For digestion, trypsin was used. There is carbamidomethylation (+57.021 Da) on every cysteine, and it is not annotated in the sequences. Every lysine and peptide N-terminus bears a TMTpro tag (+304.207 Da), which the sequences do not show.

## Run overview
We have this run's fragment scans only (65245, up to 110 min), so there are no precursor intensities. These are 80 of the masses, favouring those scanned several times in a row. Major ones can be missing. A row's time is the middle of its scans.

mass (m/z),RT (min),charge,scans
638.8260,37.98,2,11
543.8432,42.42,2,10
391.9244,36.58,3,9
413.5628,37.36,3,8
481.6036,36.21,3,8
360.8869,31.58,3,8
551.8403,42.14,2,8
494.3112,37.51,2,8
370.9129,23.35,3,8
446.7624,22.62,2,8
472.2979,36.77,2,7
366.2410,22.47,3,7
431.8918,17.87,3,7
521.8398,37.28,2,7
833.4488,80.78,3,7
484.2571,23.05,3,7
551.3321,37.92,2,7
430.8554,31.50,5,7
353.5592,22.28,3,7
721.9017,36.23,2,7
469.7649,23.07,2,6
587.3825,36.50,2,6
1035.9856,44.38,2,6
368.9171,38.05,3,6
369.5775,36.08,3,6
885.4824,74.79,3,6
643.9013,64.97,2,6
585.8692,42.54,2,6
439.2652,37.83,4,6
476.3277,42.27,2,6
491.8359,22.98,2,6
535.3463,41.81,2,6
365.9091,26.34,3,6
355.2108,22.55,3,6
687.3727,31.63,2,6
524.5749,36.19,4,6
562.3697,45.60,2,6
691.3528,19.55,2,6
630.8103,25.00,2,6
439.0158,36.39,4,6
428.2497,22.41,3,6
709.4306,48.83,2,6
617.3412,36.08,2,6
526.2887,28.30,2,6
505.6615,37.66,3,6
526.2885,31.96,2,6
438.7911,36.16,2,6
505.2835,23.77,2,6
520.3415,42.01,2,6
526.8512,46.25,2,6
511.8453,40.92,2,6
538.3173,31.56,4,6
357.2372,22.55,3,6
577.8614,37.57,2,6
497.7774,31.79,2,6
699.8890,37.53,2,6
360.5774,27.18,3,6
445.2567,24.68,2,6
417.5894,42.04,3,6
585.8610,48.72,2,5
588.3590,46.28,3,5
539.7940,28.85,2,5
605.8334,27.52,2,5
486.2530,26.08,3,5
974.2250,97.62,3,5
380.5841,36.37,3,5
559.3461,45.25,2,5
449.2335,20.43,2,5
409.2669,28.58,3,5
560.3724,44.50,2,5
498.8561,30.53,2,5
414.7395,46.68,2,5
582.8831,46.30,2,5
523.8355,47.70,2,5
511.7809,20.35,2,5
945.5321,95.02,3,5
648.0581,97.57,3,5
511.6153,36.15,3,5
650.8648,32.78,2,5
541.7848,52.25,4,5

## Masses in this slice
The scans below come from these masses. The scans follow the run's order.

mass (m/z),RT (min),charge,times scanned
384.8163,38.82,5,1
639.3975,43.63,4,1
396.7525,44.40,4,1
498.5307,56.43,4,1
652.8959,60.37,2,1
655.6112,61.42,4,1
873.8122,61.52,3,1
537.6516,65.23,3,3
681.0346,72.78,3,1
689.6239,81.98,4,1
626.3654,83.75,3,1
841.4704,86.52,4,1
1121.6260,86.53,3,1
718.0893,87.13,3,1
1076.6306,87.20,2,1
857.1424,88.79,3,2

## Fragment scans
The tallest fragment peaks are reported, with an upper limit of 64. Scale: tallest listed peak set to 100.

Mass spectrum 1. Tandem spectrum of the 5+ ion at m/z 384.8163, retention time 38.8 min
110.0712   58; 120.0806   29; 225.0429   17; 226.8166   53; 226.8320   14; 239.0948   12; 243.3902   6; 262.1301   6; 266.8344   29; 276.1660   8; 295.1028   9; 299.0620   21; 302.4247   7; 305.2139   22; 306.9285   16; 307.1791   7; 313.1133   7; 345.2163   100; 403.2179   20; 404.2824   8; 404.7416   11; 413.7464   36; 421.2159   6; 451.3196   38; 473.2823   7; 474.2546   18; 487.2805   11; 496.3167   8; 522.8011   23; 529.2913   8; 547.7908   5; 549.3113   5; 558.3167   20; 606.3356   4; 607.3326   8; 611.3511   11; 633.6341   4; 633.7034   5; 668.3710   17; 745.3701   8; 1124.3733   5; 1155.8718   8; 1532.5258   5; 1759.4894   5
Ranking: {"RLDHFAAHGCK": "high"}
Fragment annotation: b3(2+) = 345.2163; immonium H = 110.0712; y1 = 451.3196; b4(2+) = 413.7464; immonium F = 120.0806; b6(2+) = 522.8011; tag ion = 305.2139; y4(2+) = 403.2179; b7(2+) = 558.3167; y6(2+) = 474.2546; y3 = 668.3710; b5(2+) = 487.2805; y2 = 611.3511; b4-H2O(2+) = 404.7416; b4(3+) = 276.1660; b7-H2O(2+) = 549.3113; y7(2+) = 547.7908

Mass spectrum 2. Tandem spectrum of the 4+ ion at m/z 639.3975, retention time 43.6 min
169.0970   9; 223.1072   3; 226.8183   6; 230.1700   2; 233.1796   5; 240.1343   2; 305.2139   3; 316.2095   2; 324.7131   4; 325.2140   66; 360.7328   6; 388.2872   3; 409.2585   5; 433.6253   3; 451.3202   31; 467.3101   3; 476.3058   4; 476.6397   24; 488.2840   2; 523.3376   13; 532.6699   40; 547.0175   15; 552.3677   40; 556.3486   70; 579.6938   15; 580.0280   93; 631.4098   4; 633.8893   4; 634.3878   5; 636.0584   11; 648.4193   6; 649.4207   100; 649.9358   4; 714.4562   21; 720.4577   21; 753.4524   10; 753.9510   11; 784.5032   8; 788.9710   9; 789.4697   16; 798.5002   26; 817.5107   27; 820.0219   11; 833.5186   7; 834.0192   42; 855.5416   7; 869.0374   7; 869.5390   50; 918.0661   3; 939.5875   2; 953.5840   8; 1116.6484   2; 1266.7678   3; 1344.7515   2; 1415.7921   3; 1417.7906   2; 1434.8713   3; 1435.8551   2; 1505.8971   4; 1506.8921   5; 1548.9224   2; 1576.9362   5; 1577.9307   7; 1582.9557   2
Ranking: {"KKEEPAAAPAPTK": "high"}
Fragment annotation: y3 = 649.4207; b8(3+) = 580.0280; b7(3+) = 556.3486; y3(2+) = 325.2140; b8(2+) = 869.5390; b7(2+) = 834.0192; b6(3+) = 532.6699; y2 = 552.3677; y1 = 451.3202; y5 = 817.5107; b6(2+) = 798.5002; b4(3+) = 476.6397; b4(2+) = 714.4562; y4 = 720.4577; b10(3+) = 636.0584; int PA = 169.0970; b10(2+) = 953.5840; y4(2+) = 360.7328; y5(2+) = 409.2585; y3-H2O = 631.4098; b3(2+) = 649.9358; tag ion = 305.2139; b3(3+) = 433.6253; b9(2+) = 918.0661; int PAA = 240.1343; y3-H2O(2+) = 316.2095

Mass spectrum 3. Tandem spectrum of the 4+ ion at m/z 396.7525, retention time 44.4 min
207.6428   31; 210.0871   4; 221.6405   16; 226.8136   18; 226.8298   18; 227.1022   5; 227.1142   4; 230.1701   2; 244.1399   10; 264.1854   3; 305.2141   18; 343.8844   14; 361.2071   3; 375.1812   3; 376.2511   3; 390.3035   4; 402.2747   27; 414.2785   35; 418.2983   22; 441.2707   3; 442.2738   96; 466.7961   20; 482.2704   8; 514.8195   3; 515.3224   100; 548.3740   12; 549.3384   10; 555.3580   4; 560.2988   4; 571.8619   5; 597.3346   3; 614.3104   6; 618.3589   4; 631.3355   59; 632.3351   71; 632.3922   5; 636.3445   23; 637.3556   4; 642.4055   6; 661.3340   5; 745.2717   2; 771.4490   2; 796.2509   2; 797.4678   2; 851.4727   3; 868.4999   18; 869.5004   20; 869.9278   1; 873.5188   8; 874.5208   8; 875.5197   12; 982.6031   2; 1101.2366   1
Ranking: {"HIPEVRPK": "high"}
Fragment annotation: y6(2+) = 515.3224; b1 = 442.2738; a1 = 414.2785; y4(2+) = 402.2747; y5(2+) = 466.7961; tag ion = 305.2141; b1(2+) = 221.6405; y6(3+) = 343.8844; y2 = 548.3740; int PEVR = 482.2704; int PE = 227.1022; y7(2+) = 571.8619; b2 = 555.3580

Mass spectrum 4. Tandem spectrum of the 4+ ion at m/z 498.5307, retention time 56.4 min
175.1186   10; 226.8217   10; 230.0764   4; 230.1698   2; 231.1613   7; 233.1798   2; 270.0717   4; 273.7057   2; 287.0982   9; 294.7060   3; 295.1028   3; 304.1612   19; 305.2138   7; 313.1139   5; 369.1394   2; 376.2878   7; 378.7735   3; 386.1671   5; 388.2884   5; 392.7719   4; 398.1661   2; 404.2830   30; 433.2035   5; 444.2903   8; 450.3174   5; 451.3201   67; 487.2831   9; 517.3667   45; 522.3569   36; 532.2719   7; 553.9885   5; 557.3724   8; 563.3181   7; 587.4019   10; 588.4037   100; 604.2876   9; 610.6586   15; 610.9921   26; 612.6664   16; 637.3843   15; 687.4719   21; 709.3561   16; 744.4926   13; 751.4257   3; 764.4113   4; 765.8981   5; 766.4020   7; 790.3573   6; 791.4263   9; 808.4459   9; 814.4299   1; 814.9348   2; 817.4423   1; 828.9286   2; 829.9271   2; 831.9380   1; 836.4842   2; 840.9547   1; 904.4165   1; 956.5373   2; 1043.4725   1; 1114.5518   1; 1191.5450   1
Ranking: {"RLPLFNREEVEER": "high"}
Fragment annotation: y2 = 304.1612; y11(2+) = 709.3561; y1 = 175.1186; y9(2+) = 604.2876; b9(3+) = 487.2831; b2-NH3 = 557.3724; tag ion = 305.2138; b1(2+) = 231.1613; y12(2+) M+1 = 766.4020; b11(3+) = 563.3181; y4 = 532.2719; y6 = 790.3573; y3 = 433.2035; y12(2+) = 765.8981; b4(2+) = 392.7719; y8-NH3 = 1043.4725
Likely co-fragmented peptide: VIAVGNDAK/3 at m/z 498.98, with y1 = 451.3201; b2 = 517.3667; y2 = 522.3569; b3 = 588.4037; y3 = 637.3843; b4 = 687.4719; b5 = 744.4926; y4 = 751.4257; y5 = 808.4459

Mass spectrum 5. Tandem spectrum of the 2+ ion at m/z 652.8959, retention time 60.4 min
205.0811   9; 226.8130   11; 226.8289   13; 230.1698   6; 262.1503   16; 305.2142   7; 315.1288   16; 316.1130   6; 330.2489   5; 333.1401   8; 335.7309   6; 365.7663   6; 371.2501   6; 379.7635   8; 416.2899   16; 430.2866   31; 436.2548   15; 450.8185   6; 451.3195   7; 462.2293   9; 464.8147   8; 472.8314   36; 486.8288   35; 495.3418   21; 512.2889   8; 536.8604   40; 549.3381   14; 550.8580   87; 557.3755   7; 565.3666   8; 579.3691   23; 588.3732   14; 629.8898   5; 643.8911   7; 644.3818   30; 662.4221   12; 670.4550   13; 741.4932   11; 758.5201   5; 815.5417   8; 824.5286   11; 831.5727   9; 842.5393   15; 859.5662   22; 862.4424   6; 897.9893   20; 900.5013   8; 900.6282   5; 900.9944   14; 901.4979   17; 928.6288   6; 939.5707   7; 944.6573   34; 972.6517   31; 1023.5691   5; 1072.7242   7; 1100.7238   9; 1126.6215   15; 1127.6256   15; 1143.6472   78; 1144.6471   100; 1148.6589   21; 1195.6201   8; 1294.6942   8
Ranking: {"RIIATLQGE": "fairly high"}
Fragment annotation: b7(2+) = 550.8580; b6(2+) = 486.8288; a6 = 944.6573; b6 = 972.6517; b5(2+) = 430.2866; p-NH3(2+) = 644.3818; b8(2+) = 579.3691; b5 = 859.5662; y3-H2O = 315.1288; b5-NH3 = 842.5393; b3-NH3 = 670.4550; b4-NH3 = 741.4932; y2 = 205.0811; a5 = 831.5727; y3 = 333.1401; b4(2+) = 379.7635; b2-NH3 = 557.3755; p-H2O(2+) = 643.8911; tag ion = 305.2142; y3-NH3 = 316.1130; b4-NH3(2+) = 371.2501; b4 = 758.5201

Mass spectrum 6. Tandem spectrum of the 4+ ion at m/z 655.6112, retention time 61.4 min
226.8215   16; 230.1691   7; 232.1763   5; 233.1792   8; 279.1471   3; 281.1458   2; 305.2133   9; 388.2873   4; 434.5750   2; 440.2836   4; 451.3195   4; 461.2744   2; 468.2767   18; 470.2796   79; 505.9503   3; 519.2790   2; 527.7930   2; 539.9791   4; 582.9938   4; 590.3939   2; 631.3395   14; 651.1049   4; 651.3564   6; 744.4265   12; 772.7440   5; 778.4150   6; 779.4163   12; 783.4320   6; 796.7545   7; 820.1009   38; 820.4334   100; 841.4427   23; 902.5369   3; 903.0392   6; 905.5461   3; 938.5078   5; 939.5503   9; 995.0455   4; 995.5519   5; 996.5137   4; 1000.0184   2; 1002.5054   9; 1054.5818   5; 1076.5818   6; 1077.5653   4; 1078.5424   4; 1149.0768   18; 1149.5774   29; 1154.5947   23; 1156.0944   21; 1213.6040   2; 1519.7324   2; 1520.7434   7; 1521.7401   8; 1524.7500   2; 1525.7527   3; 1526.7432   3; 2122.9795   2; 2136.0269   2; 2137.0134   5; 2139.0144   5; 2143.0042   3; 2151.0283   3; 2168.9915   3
Ranking: {"YYLEEMKDTGSSKR": "high"}
Fragment annotation: y6(2+) = 470.2796; b1 = 468.2767; b2 = 631.3395; b3 = 744.4265; b5 = 1002.5054; y6 = 939.5503; tag ion = 305.2133; y13(2+) = 1076.5818; b7(2+) = 783.4320; p-NH3(4+) = 651.3564; y12(2+) M+1 = 995.5519; y11(2+) = 938.5078; y7 = 1054.5818; y9(3+) = 539.9791; a1 = 440.2836; p-H2O(4+) = 651.1049; y10(3+) = 582.9938; y12(2+) = 995.0455; y7(2+) = 527.7930; y6-H2O(2+) = 461.2744; y7-NH3(2+) = 519.2790; y2-NH3 = 590.3939

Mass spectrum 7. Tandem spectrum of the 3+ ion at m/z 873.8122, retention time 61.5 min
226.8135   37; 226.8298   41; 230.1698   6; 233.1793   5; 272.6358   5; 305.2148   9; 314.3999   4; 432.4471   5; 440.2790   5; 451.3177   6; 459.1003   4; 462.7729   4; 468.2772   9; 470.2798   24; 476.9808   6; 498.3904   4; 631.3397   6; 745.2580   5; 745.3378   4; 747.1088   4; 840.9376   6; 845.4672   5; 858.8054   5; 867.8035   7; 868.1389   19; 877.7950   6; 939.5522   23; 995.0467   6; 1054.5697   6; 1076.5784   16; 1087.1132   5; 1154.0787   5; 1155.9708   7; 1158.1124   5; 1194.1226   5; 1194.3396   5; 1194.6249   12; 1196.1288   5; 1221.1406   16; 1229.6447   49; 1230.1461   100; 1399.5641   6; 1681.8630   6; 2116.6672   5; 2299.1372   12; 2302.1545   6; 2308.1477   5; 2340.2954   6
Same neutral mass as scan 6, at another charge and at about the same time. Shared peaks include scan 6's b1, b2, y6, y6(2+), y7, y12(2+) and y13(2+).
Ranking: {"YYLEEMKDTGSSKR": "fairly high"}
Fragment annotation: y6(2+) = 470.2798; y6 = 939.5522; p-NH3(3+) = 868.1389; y13(2+) = 1076.5784; tag ion = 305.2148; b1 = 468.2772; p-H2O(3+) = 867.8035; b8(2+) = 840.9376; y12(2+) = 995.0467; y7 = 1054.5697; b2 = 631.3397; a1 = 440.2790

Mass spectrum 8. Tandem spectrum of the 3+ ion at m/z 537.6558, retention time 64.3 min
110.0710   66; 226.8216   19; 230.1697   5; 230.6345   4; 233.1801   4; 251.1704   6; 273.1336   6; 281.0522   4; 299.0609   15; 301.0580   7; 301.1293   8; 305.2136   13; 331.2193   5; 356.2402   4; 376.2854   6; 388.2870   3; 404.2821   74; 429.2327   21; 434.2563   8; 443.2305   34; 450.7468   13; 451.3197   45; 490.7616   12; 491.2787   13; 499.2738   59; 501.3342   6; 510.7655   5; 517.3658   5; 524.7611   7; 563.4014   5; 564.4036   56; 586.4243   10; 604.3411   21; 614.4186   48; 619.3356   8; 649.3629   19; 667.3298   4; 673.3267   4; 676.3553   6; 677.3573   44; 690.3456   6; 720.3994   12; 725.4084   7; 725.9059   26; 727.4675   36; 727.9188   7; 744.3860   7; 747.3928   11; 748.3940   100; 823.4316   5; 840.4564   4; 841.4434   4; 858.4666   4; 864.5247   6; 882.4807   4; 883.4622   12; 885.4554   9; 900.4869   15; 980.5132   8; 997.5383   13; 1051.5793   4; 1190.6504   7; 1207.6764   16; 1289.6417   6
Ranking: {"VPLPPLTEERR": "high"}
Fragment annotation: b1 = 404.2821; y8(2+) = 499.2738; b3 = 614.4186; y3-NH3 = 443.2305; y10(2+) = 604.3411; y10 = 1207.6764; y7 = 900.4869; y7(2+) = 450.7468; tag ion = 305.2136; y8 = 997.5383; y8-NH3(2+) = 490.7616; y7-NH3 = 883.4622; a3 = 586.4243; y8-NH3 = 980.5132; y10-NH3 = 1190.6504; b2 = 501.3342; y5 = 690.3456; a1 = 376.2854; y2 = 331.2193; y7-H2O = 882.4807; y5-NH3 = 673.3267; int PPLTEE = 667.3298; y3(2+) = 230.6345
Likely co-fragmented peptide: EGWAHYLK/3 at m/z 537.98, with y1 = 451.3197; b2 = 491.2787; y2 = 564.4036; b3 = 677.3573; y3 = 727.4675; b4 = 748.3940; y4 = 864.5247; b5 = 885.4554

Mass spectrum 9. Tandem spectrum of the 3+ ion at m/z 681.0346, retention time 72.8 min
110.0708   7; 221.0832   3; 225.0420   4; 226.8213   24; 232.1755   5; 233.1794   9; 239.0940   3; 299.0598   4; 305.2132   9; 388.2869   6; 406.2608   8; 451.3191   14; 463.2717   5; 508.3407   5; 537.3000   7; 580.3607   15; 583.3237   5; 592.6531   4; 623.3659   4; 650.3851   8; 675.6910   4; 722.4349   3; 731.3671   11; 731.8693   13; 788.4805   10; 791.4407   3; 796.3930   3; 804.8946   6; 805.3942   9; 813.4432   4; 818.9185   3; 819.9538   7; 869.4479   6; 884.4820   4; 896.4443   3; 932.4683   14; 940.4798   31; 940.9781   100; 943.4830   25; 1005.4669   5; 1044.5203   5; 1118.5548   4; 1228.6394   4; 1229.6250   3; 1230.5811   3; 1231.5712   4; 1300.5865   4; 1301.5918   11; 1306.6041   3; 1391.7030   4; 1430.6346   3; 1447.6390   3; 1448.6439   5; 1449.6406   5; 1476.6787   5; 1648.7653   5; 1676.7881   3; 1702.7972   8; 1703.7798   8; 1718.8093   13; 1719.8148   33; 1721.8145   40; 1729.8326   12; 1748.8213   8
Ranking: {"TMLYAINGGVDEK with a sodium ion in place of a proton (+21.982 Da) (unlocalised)": "low"}
Fragment annotation: y2 = 580.3607; y1 = 451.3191; tag ion = 305.2132; b1 = 406.2608; b3 = 650.3851; b2 = 537.3000; y7 = 1044.5203; b5 = 884.4820; y10 = 1391.7030; b4 = 813.4432; y9 = 1228.6394

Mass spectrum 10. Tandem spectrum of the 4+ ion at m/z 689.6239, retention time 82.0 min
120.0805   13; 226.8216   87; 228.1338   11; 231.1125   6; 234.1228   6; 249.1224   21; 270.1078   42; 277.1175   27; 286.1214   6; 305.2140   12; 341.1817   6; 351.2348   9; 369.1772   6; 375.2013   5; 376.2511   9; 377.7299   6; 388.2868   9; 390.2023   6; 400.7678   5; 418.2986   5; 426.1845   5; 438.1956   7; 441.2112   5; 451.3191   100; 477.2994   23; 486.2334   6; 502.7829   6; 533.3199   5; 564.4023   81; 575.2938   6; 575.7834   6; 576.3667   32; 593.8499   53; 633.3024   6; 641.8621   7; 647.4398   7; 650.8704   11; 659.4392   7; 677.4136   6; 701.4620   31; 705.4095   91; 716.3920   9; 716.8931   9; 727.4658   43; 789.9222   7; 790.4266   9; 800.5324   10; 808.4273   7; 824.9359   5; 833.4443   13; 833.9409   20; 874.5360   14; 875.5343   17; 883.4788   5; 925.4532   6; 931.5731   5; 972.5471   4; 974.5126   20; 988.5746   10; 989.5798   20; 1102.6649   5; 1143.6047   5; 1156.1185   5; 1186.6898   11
Ranking: {"ATVEP[Oxidation]GDVSFMNPGTMVHLK picked at isotope +1": "medium", "ATVEPGDVSFM[Oxidation]NPGTMVHLK picked at isotope +1": "very low"}
Fragment annotation (best match): y1 = 451.3191; b4 = 705.4095; y2 = 564.4023; y8(2+) = 593.8499; b3 = 576.3667; y3 = 701.4620; b2 = 477.2994; y12(2+) M+1 = 833.9409; immonium F = 120.0805; y12(2+) = 833.4443; tag ion = 305.2140; y8 = 1186.6898; y9(2+) = 650.8704; y4 = 800.5324; y10(2+) M+1 = 716.8931; y11(2+) M+1 = 790.4266; b1 = 376.2511; y3(2+) = 351.2348; y10(2+) = 716.3920; y11(2+) = 789.9222; y9-H2O(2+) = 641.8621; a4 = 677.4136; y12-NH3(2+) = 824.9359; y4(2+) = 400.7678; y5 = 931.5731

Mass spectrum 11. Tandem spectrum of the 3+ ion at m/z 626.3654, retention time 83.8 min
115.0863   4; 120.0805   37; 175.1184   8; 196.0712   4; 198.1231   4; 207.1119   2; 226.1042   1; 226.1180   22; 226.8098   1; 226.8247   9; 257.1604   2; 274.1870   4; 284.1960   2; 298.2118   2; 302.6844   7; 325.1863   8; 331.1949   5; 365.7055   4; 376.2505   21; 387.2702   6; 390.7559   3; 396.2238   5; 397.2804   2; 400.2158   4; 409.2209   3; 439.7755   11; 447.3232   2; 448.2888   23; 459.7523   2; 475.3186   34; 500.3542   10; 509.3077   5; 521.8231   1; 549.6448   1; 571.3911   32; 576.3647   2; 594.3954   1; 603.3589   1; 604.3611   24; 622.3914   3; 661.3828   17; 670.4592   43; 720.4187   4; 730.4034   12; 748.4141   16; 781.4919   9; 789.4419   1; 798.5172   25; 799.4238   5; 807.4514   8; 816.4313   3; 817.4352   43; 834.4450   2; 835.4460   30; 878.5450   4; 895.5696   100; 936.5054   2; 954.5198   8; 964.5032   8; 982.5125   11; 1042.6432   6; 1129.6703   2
Ranking: {"AVEGSSFPQVALLVR": "high"}
Fragment annotation: y8 = 895.5696; y6 = 670.4592; b6-H2O = 817.4352; immonium F = 120.0805; b2 = 475.3186; y5 = 571.3911; b6 = 835.4460; y7 = 798.5172; b3 = 604.3611; y8(2+) = 448.2888; int PQ = 226.1180; b1 = 376.2505; b4 = 661.3828; b5 = 748.4141; b5-H2O = 730.4034; b7 = 982.5125; y8-NH3(2+) = 439.7755; y4 = 500.3542; y7-NH3 = 781.4919; b7-H2O = 964.5032; y1 = 175.1184; a6 = 807.4514; a7 = 954.5198; int PQV = 325.1863; y3 = 387.2702; y9 = 1042.6432; int PQVA = 396.2238; int PQVAL = 509.3077; a5 = 720.4187; int PQ-CO = 198.1231; y8-NH3 = 878.5450; y2 = 274.1870; int PQVALL = 622.3914; int VALL = 397.2804; a2 = 447.3232; y10 = 1129.6703; y2-NH3 = 257.1604; int ALL = 298.2118; a3 = 576.3647; int VAL = 284.1960; y9(2+) = 521.8231

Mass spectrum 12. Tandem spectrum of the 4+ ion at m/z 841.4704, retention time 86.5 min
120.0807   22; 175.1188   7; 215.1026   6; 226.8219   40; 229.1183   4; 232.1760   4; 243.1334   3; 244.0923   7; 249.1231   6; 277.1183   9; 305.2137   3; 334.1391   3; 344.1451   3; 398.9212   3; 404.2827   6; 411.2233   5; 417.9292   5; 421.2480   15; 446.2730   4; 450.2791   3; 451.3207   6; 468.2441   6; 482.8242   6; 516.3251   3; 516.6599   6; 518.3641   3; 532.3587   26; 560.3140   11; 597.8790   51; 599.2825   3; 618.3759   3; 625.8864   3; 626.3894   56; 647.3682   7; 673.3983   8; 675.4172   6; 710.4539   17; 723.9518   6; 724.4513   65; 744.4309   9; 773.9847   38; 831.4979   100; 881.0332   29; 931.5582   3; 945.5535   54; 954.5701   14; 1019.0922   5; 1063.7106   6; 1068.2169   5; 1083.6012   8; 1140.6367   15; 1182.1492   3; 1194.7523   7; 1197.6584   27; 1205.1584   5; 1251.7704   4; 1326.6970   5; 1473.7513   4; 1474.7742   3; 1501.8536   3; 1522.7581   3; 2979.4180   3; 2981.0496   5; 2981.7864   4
Ranking: {"VKQVMGPVVDVEFEGGELPAINSALR": "high"}
Fragment annotation: b10(2+) = 831.4979; b8(2+) = 724.4513; b6(2+) = 626.3894; b12(2+) = 945.5535; b5(2+) = 597.8790; b9(2+) = 773.9847; b11(2+) = 881.0332; y12 = 1197.6584; b4(2+) = 532.3587; immonium F = 120.0807; y8(2+) = 421.2480; y11 = 1140.6367; y9 = 954.5701; y5 = 560.3140; y7 = 744.4309; int EF = 277.1183; y6 = 673.3983; int EGG = 244.0923; b5 = 1194.7523; y1 = 175.1188; b4 = 1063.7106; int EF-CO = 249.1231; b3(2+) = 482.8242; int VD = 215.1026; b1 = 404.2827; b17(2+) = 1205.1584; int PVVD = 411.2233; y13 = 1326.6970; b13(2+) = 1019.0922; b6 = 1251.7704; y4 = 446.2730; int VE = 229.1183; int DVE = 344.1451; tag ion = 305.2137; int EL = 243.1334; int FEG = 334.1391

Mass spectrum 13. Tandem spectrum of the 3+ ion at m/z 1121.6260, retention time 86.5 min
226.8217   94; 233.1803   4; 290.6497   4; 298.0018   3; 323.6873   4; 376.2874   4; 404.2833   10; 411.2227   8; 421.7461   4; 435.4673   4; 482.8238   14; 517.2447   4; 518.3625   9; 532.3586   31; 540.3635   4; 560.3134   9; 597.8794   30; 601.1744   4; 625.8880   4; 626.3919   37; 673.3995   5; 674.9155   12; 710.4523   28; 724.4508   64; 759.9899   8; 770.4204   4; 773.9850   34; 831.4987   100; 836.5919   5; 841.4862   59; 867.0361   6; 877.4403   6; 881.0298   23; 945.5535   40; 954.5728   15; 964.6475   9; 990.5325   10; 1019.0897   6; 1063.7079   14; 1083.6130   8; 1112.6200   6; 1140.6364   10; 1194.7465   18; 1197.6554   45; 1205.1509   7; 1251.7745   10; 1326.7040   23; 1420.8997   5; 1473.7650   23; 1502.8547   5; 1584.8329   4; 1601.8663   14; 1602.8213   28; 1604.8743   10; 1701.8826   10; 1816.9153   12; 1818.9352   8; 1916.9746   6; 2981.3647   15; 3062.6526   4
Same neutral mass as scan 12, at another charge and at about the same time. Recurring here: scan 12's b13(2+), b17(2+), y5, y6, y9, y11, y12 and y13.
Ranking: {"VKQVMGPVVDVEFEGGELPAINSALR": "high"}
Fragment annotation: b10(2+) = 831.4987; b8(2+) = 724.4508; y8 = 841.4862; y12 = 1197.6554; b12(2+) = 945.5535; b6(2+) = 626.3919; b9(2+) = 773.9850; b4(2+) = 532.3586; b5(2+) = 597.8794; y15 = 1602.8213; b11(2+) = 881.0298; y14 = 1473.7650; y13 = 1326.7040; b5 = 1194.7465; y9 = 954.5728; b4 = 1063.7079; b3(2+) = 482.8238; y17 = 1816.9153; b7(2+) = 674.9155; b1 = 404.2833; y11 = 1140.6364; b6 = 1251.7745; y16 = 1701.8826; b3 = 964.6475; y5 = 560.3134; int PVVD = 411.2227; y10 = 1083.6130; b17(2+) = 1205.1509; b13(2+) = 1019.0897; b2 = 836.5919; y6 = 673.3995; a1 = 376.2874

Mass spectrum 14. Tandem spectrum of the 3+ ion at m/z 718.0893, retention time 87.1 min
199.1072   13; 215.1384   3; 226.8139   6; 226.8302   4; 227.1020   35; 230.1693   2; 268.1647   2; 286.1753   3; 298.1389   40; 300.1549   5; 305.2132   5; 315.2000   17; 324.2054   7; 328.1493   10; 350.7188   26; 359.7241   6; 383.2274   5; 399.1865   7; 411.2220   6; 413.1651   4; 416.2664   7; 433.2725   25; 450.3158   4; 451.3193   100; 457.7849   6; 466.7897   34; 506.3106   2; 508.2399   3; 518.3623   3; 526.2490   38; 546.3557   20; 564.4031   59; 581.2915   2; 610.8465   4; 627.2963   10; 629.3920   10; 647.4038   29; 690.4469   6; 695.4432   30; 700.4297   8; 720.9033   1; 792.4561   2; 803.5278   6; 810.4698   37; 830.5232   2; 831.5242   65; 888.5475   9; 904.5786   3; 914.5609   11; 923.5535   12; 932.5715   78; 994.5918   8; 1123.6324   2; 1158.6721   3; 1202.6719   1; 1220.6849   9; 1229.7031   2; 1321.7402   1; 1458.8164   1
Ranking: {"QITAITPEALDMLK": "high"}
Fragment annotation: y1 = 451.3193; b6 = 932.5715; b5 = 831.5242; y2 = 564.4031; int PEA = 298.1389; int PEALD = 526.2490; y4 = 810.4698; int PE = 227.1020; y3 = 695.4432; b3 = 647.4038; b1 = 433.2725; b2 = 546.3557; int TP = 199.1072; y5 = 923.5535; b6-H2O = 914.5609; b3-H2O = 629.3920; int TPE = 328.1493; y8 = 1220.6849; b4-H2O = 700.4297; y6 = 994.5918; int TPEA = 399.1865; int PEAL = 411.2220; a5 = 803.5278; int ALD = 300.1549; int AITP = 383.2274; tag ion = 305.2132; y8(2+) = 610.8465; int IT = 215.1384; int ITA = 286.1753; a6 = 904.5786; b8 = 1158.6721; a2 = 518.3623; y7 = 1123.6324; y4-H2O = 792.4561; int ITA-H2O = 268.1647; b9 = 1229.7031; y8-H2O = 1202.6719; y9 = 1321.7402

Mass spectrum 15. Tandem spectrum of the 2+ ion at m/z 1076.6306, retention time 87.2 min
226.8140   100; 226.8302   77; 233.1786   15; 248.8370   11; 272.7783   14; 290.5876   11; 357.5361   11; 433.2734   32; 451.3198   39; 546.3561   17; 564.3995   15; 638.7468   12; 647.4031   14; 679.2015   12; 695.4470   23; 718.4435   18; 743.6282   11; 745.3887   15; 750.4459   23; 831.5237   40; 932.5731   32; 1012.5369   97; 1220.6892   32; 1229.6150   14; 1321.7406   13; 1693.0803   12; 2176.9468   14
Same neutral mass as scan 14, in a different charge state and at about the same time. Recurring here: that scan's b3, b5, b6, y1, y2, y3, y8 and y9.
Ranking: {"QITAITPEALDMLK": "high"}
Fragment annotation: b5 = 831.5237; y1 = 451.3198; y8 = 1220.6892; b1 = 433.2734; b6 = 932.5731; y3 = 695.4470; b4 = 718.4435; b2 = 546.3561; y2 = 564.3995; b3 = 647.4031; y9 = 1321.7406

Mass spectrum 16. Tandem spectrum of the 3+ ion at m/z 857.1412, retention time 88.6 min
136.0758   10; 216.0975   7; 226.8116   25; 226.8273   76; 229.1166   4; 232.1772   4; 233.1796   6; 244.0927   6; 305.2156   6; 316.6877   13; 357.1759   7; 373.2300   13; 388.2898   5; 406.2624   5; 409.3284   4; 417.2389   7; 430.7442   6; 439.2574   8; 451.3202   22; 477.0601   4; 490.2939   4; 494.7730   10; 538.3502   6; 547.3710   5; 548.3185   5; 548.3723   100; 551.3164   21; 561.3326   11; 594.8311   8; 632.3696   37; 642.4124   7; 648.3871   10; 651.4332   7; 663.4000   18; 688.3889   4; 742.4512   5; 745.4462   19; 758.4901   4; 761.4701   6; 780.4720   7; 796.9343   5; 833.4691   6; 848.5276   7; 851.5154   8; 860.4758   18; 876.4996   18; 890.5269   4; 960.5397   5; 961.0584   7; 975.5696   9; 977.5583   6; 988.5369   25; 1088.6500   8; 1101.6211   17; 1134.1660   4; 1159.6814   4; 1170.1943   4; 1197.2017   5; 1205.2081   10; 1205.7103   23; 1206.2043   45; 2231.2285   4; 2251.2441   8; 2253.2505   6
Ranking: {"GQAALDQLYSQLSNLDPK": "high"}
Fragment annotation: y2 = 548.3723; b4 = 632.3696; b7 = 988.5369; y1 = 451.3202; b5 = 745.4462; b6 = 860.4758; y3 = 663.4000; b8 = 1101.6211; b3 = 561.3326; immonium Y = 136.0758; int LDQ = 357.1759; tag ion = 305.2156; y6 = 977.5583; y6-NH3 = 960.5397; y5 = 890.5269; b2 = 490.2939

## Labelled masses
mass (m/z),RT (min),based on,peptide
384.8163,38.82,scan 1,RLDHFAAHGCK
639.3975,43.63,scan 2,KKEEPAAAPAPTK
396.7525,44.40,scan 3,HIPEVRPK
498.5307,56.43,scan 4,RLPLFNREEVEER
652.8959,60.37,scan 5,RIIATLQGE
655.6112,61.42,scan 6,YYLEEMKDTGSSKR
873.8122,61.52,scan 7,YYLEEMKDTGSSKR
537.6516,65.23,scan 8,VPLPPLTEERR
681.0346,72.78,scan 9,"TMLYAINGGVDEK and a sodium ion in place of a proton (+21.982 Da), position not fixed by the fragments (only a guess)"
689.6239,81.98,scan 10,ATVEP[Oxidation]GDVSFMNPGTMVHLK picked at isotope +1 (site uncertain)
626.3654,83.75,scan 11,AVEGSSFPQVALLVR
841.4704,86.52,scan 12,VKQVMGPVVDVEFEGGELPAINSALR
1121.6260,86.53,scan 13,VKQVMGPVVDVEFEGGELPAINSALR
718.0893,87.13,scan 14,QITAITPEALDMLK
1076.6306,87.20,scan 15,QITAITPEALDMLK
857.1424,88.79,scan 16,GQAALDQLYSQLSNLDPK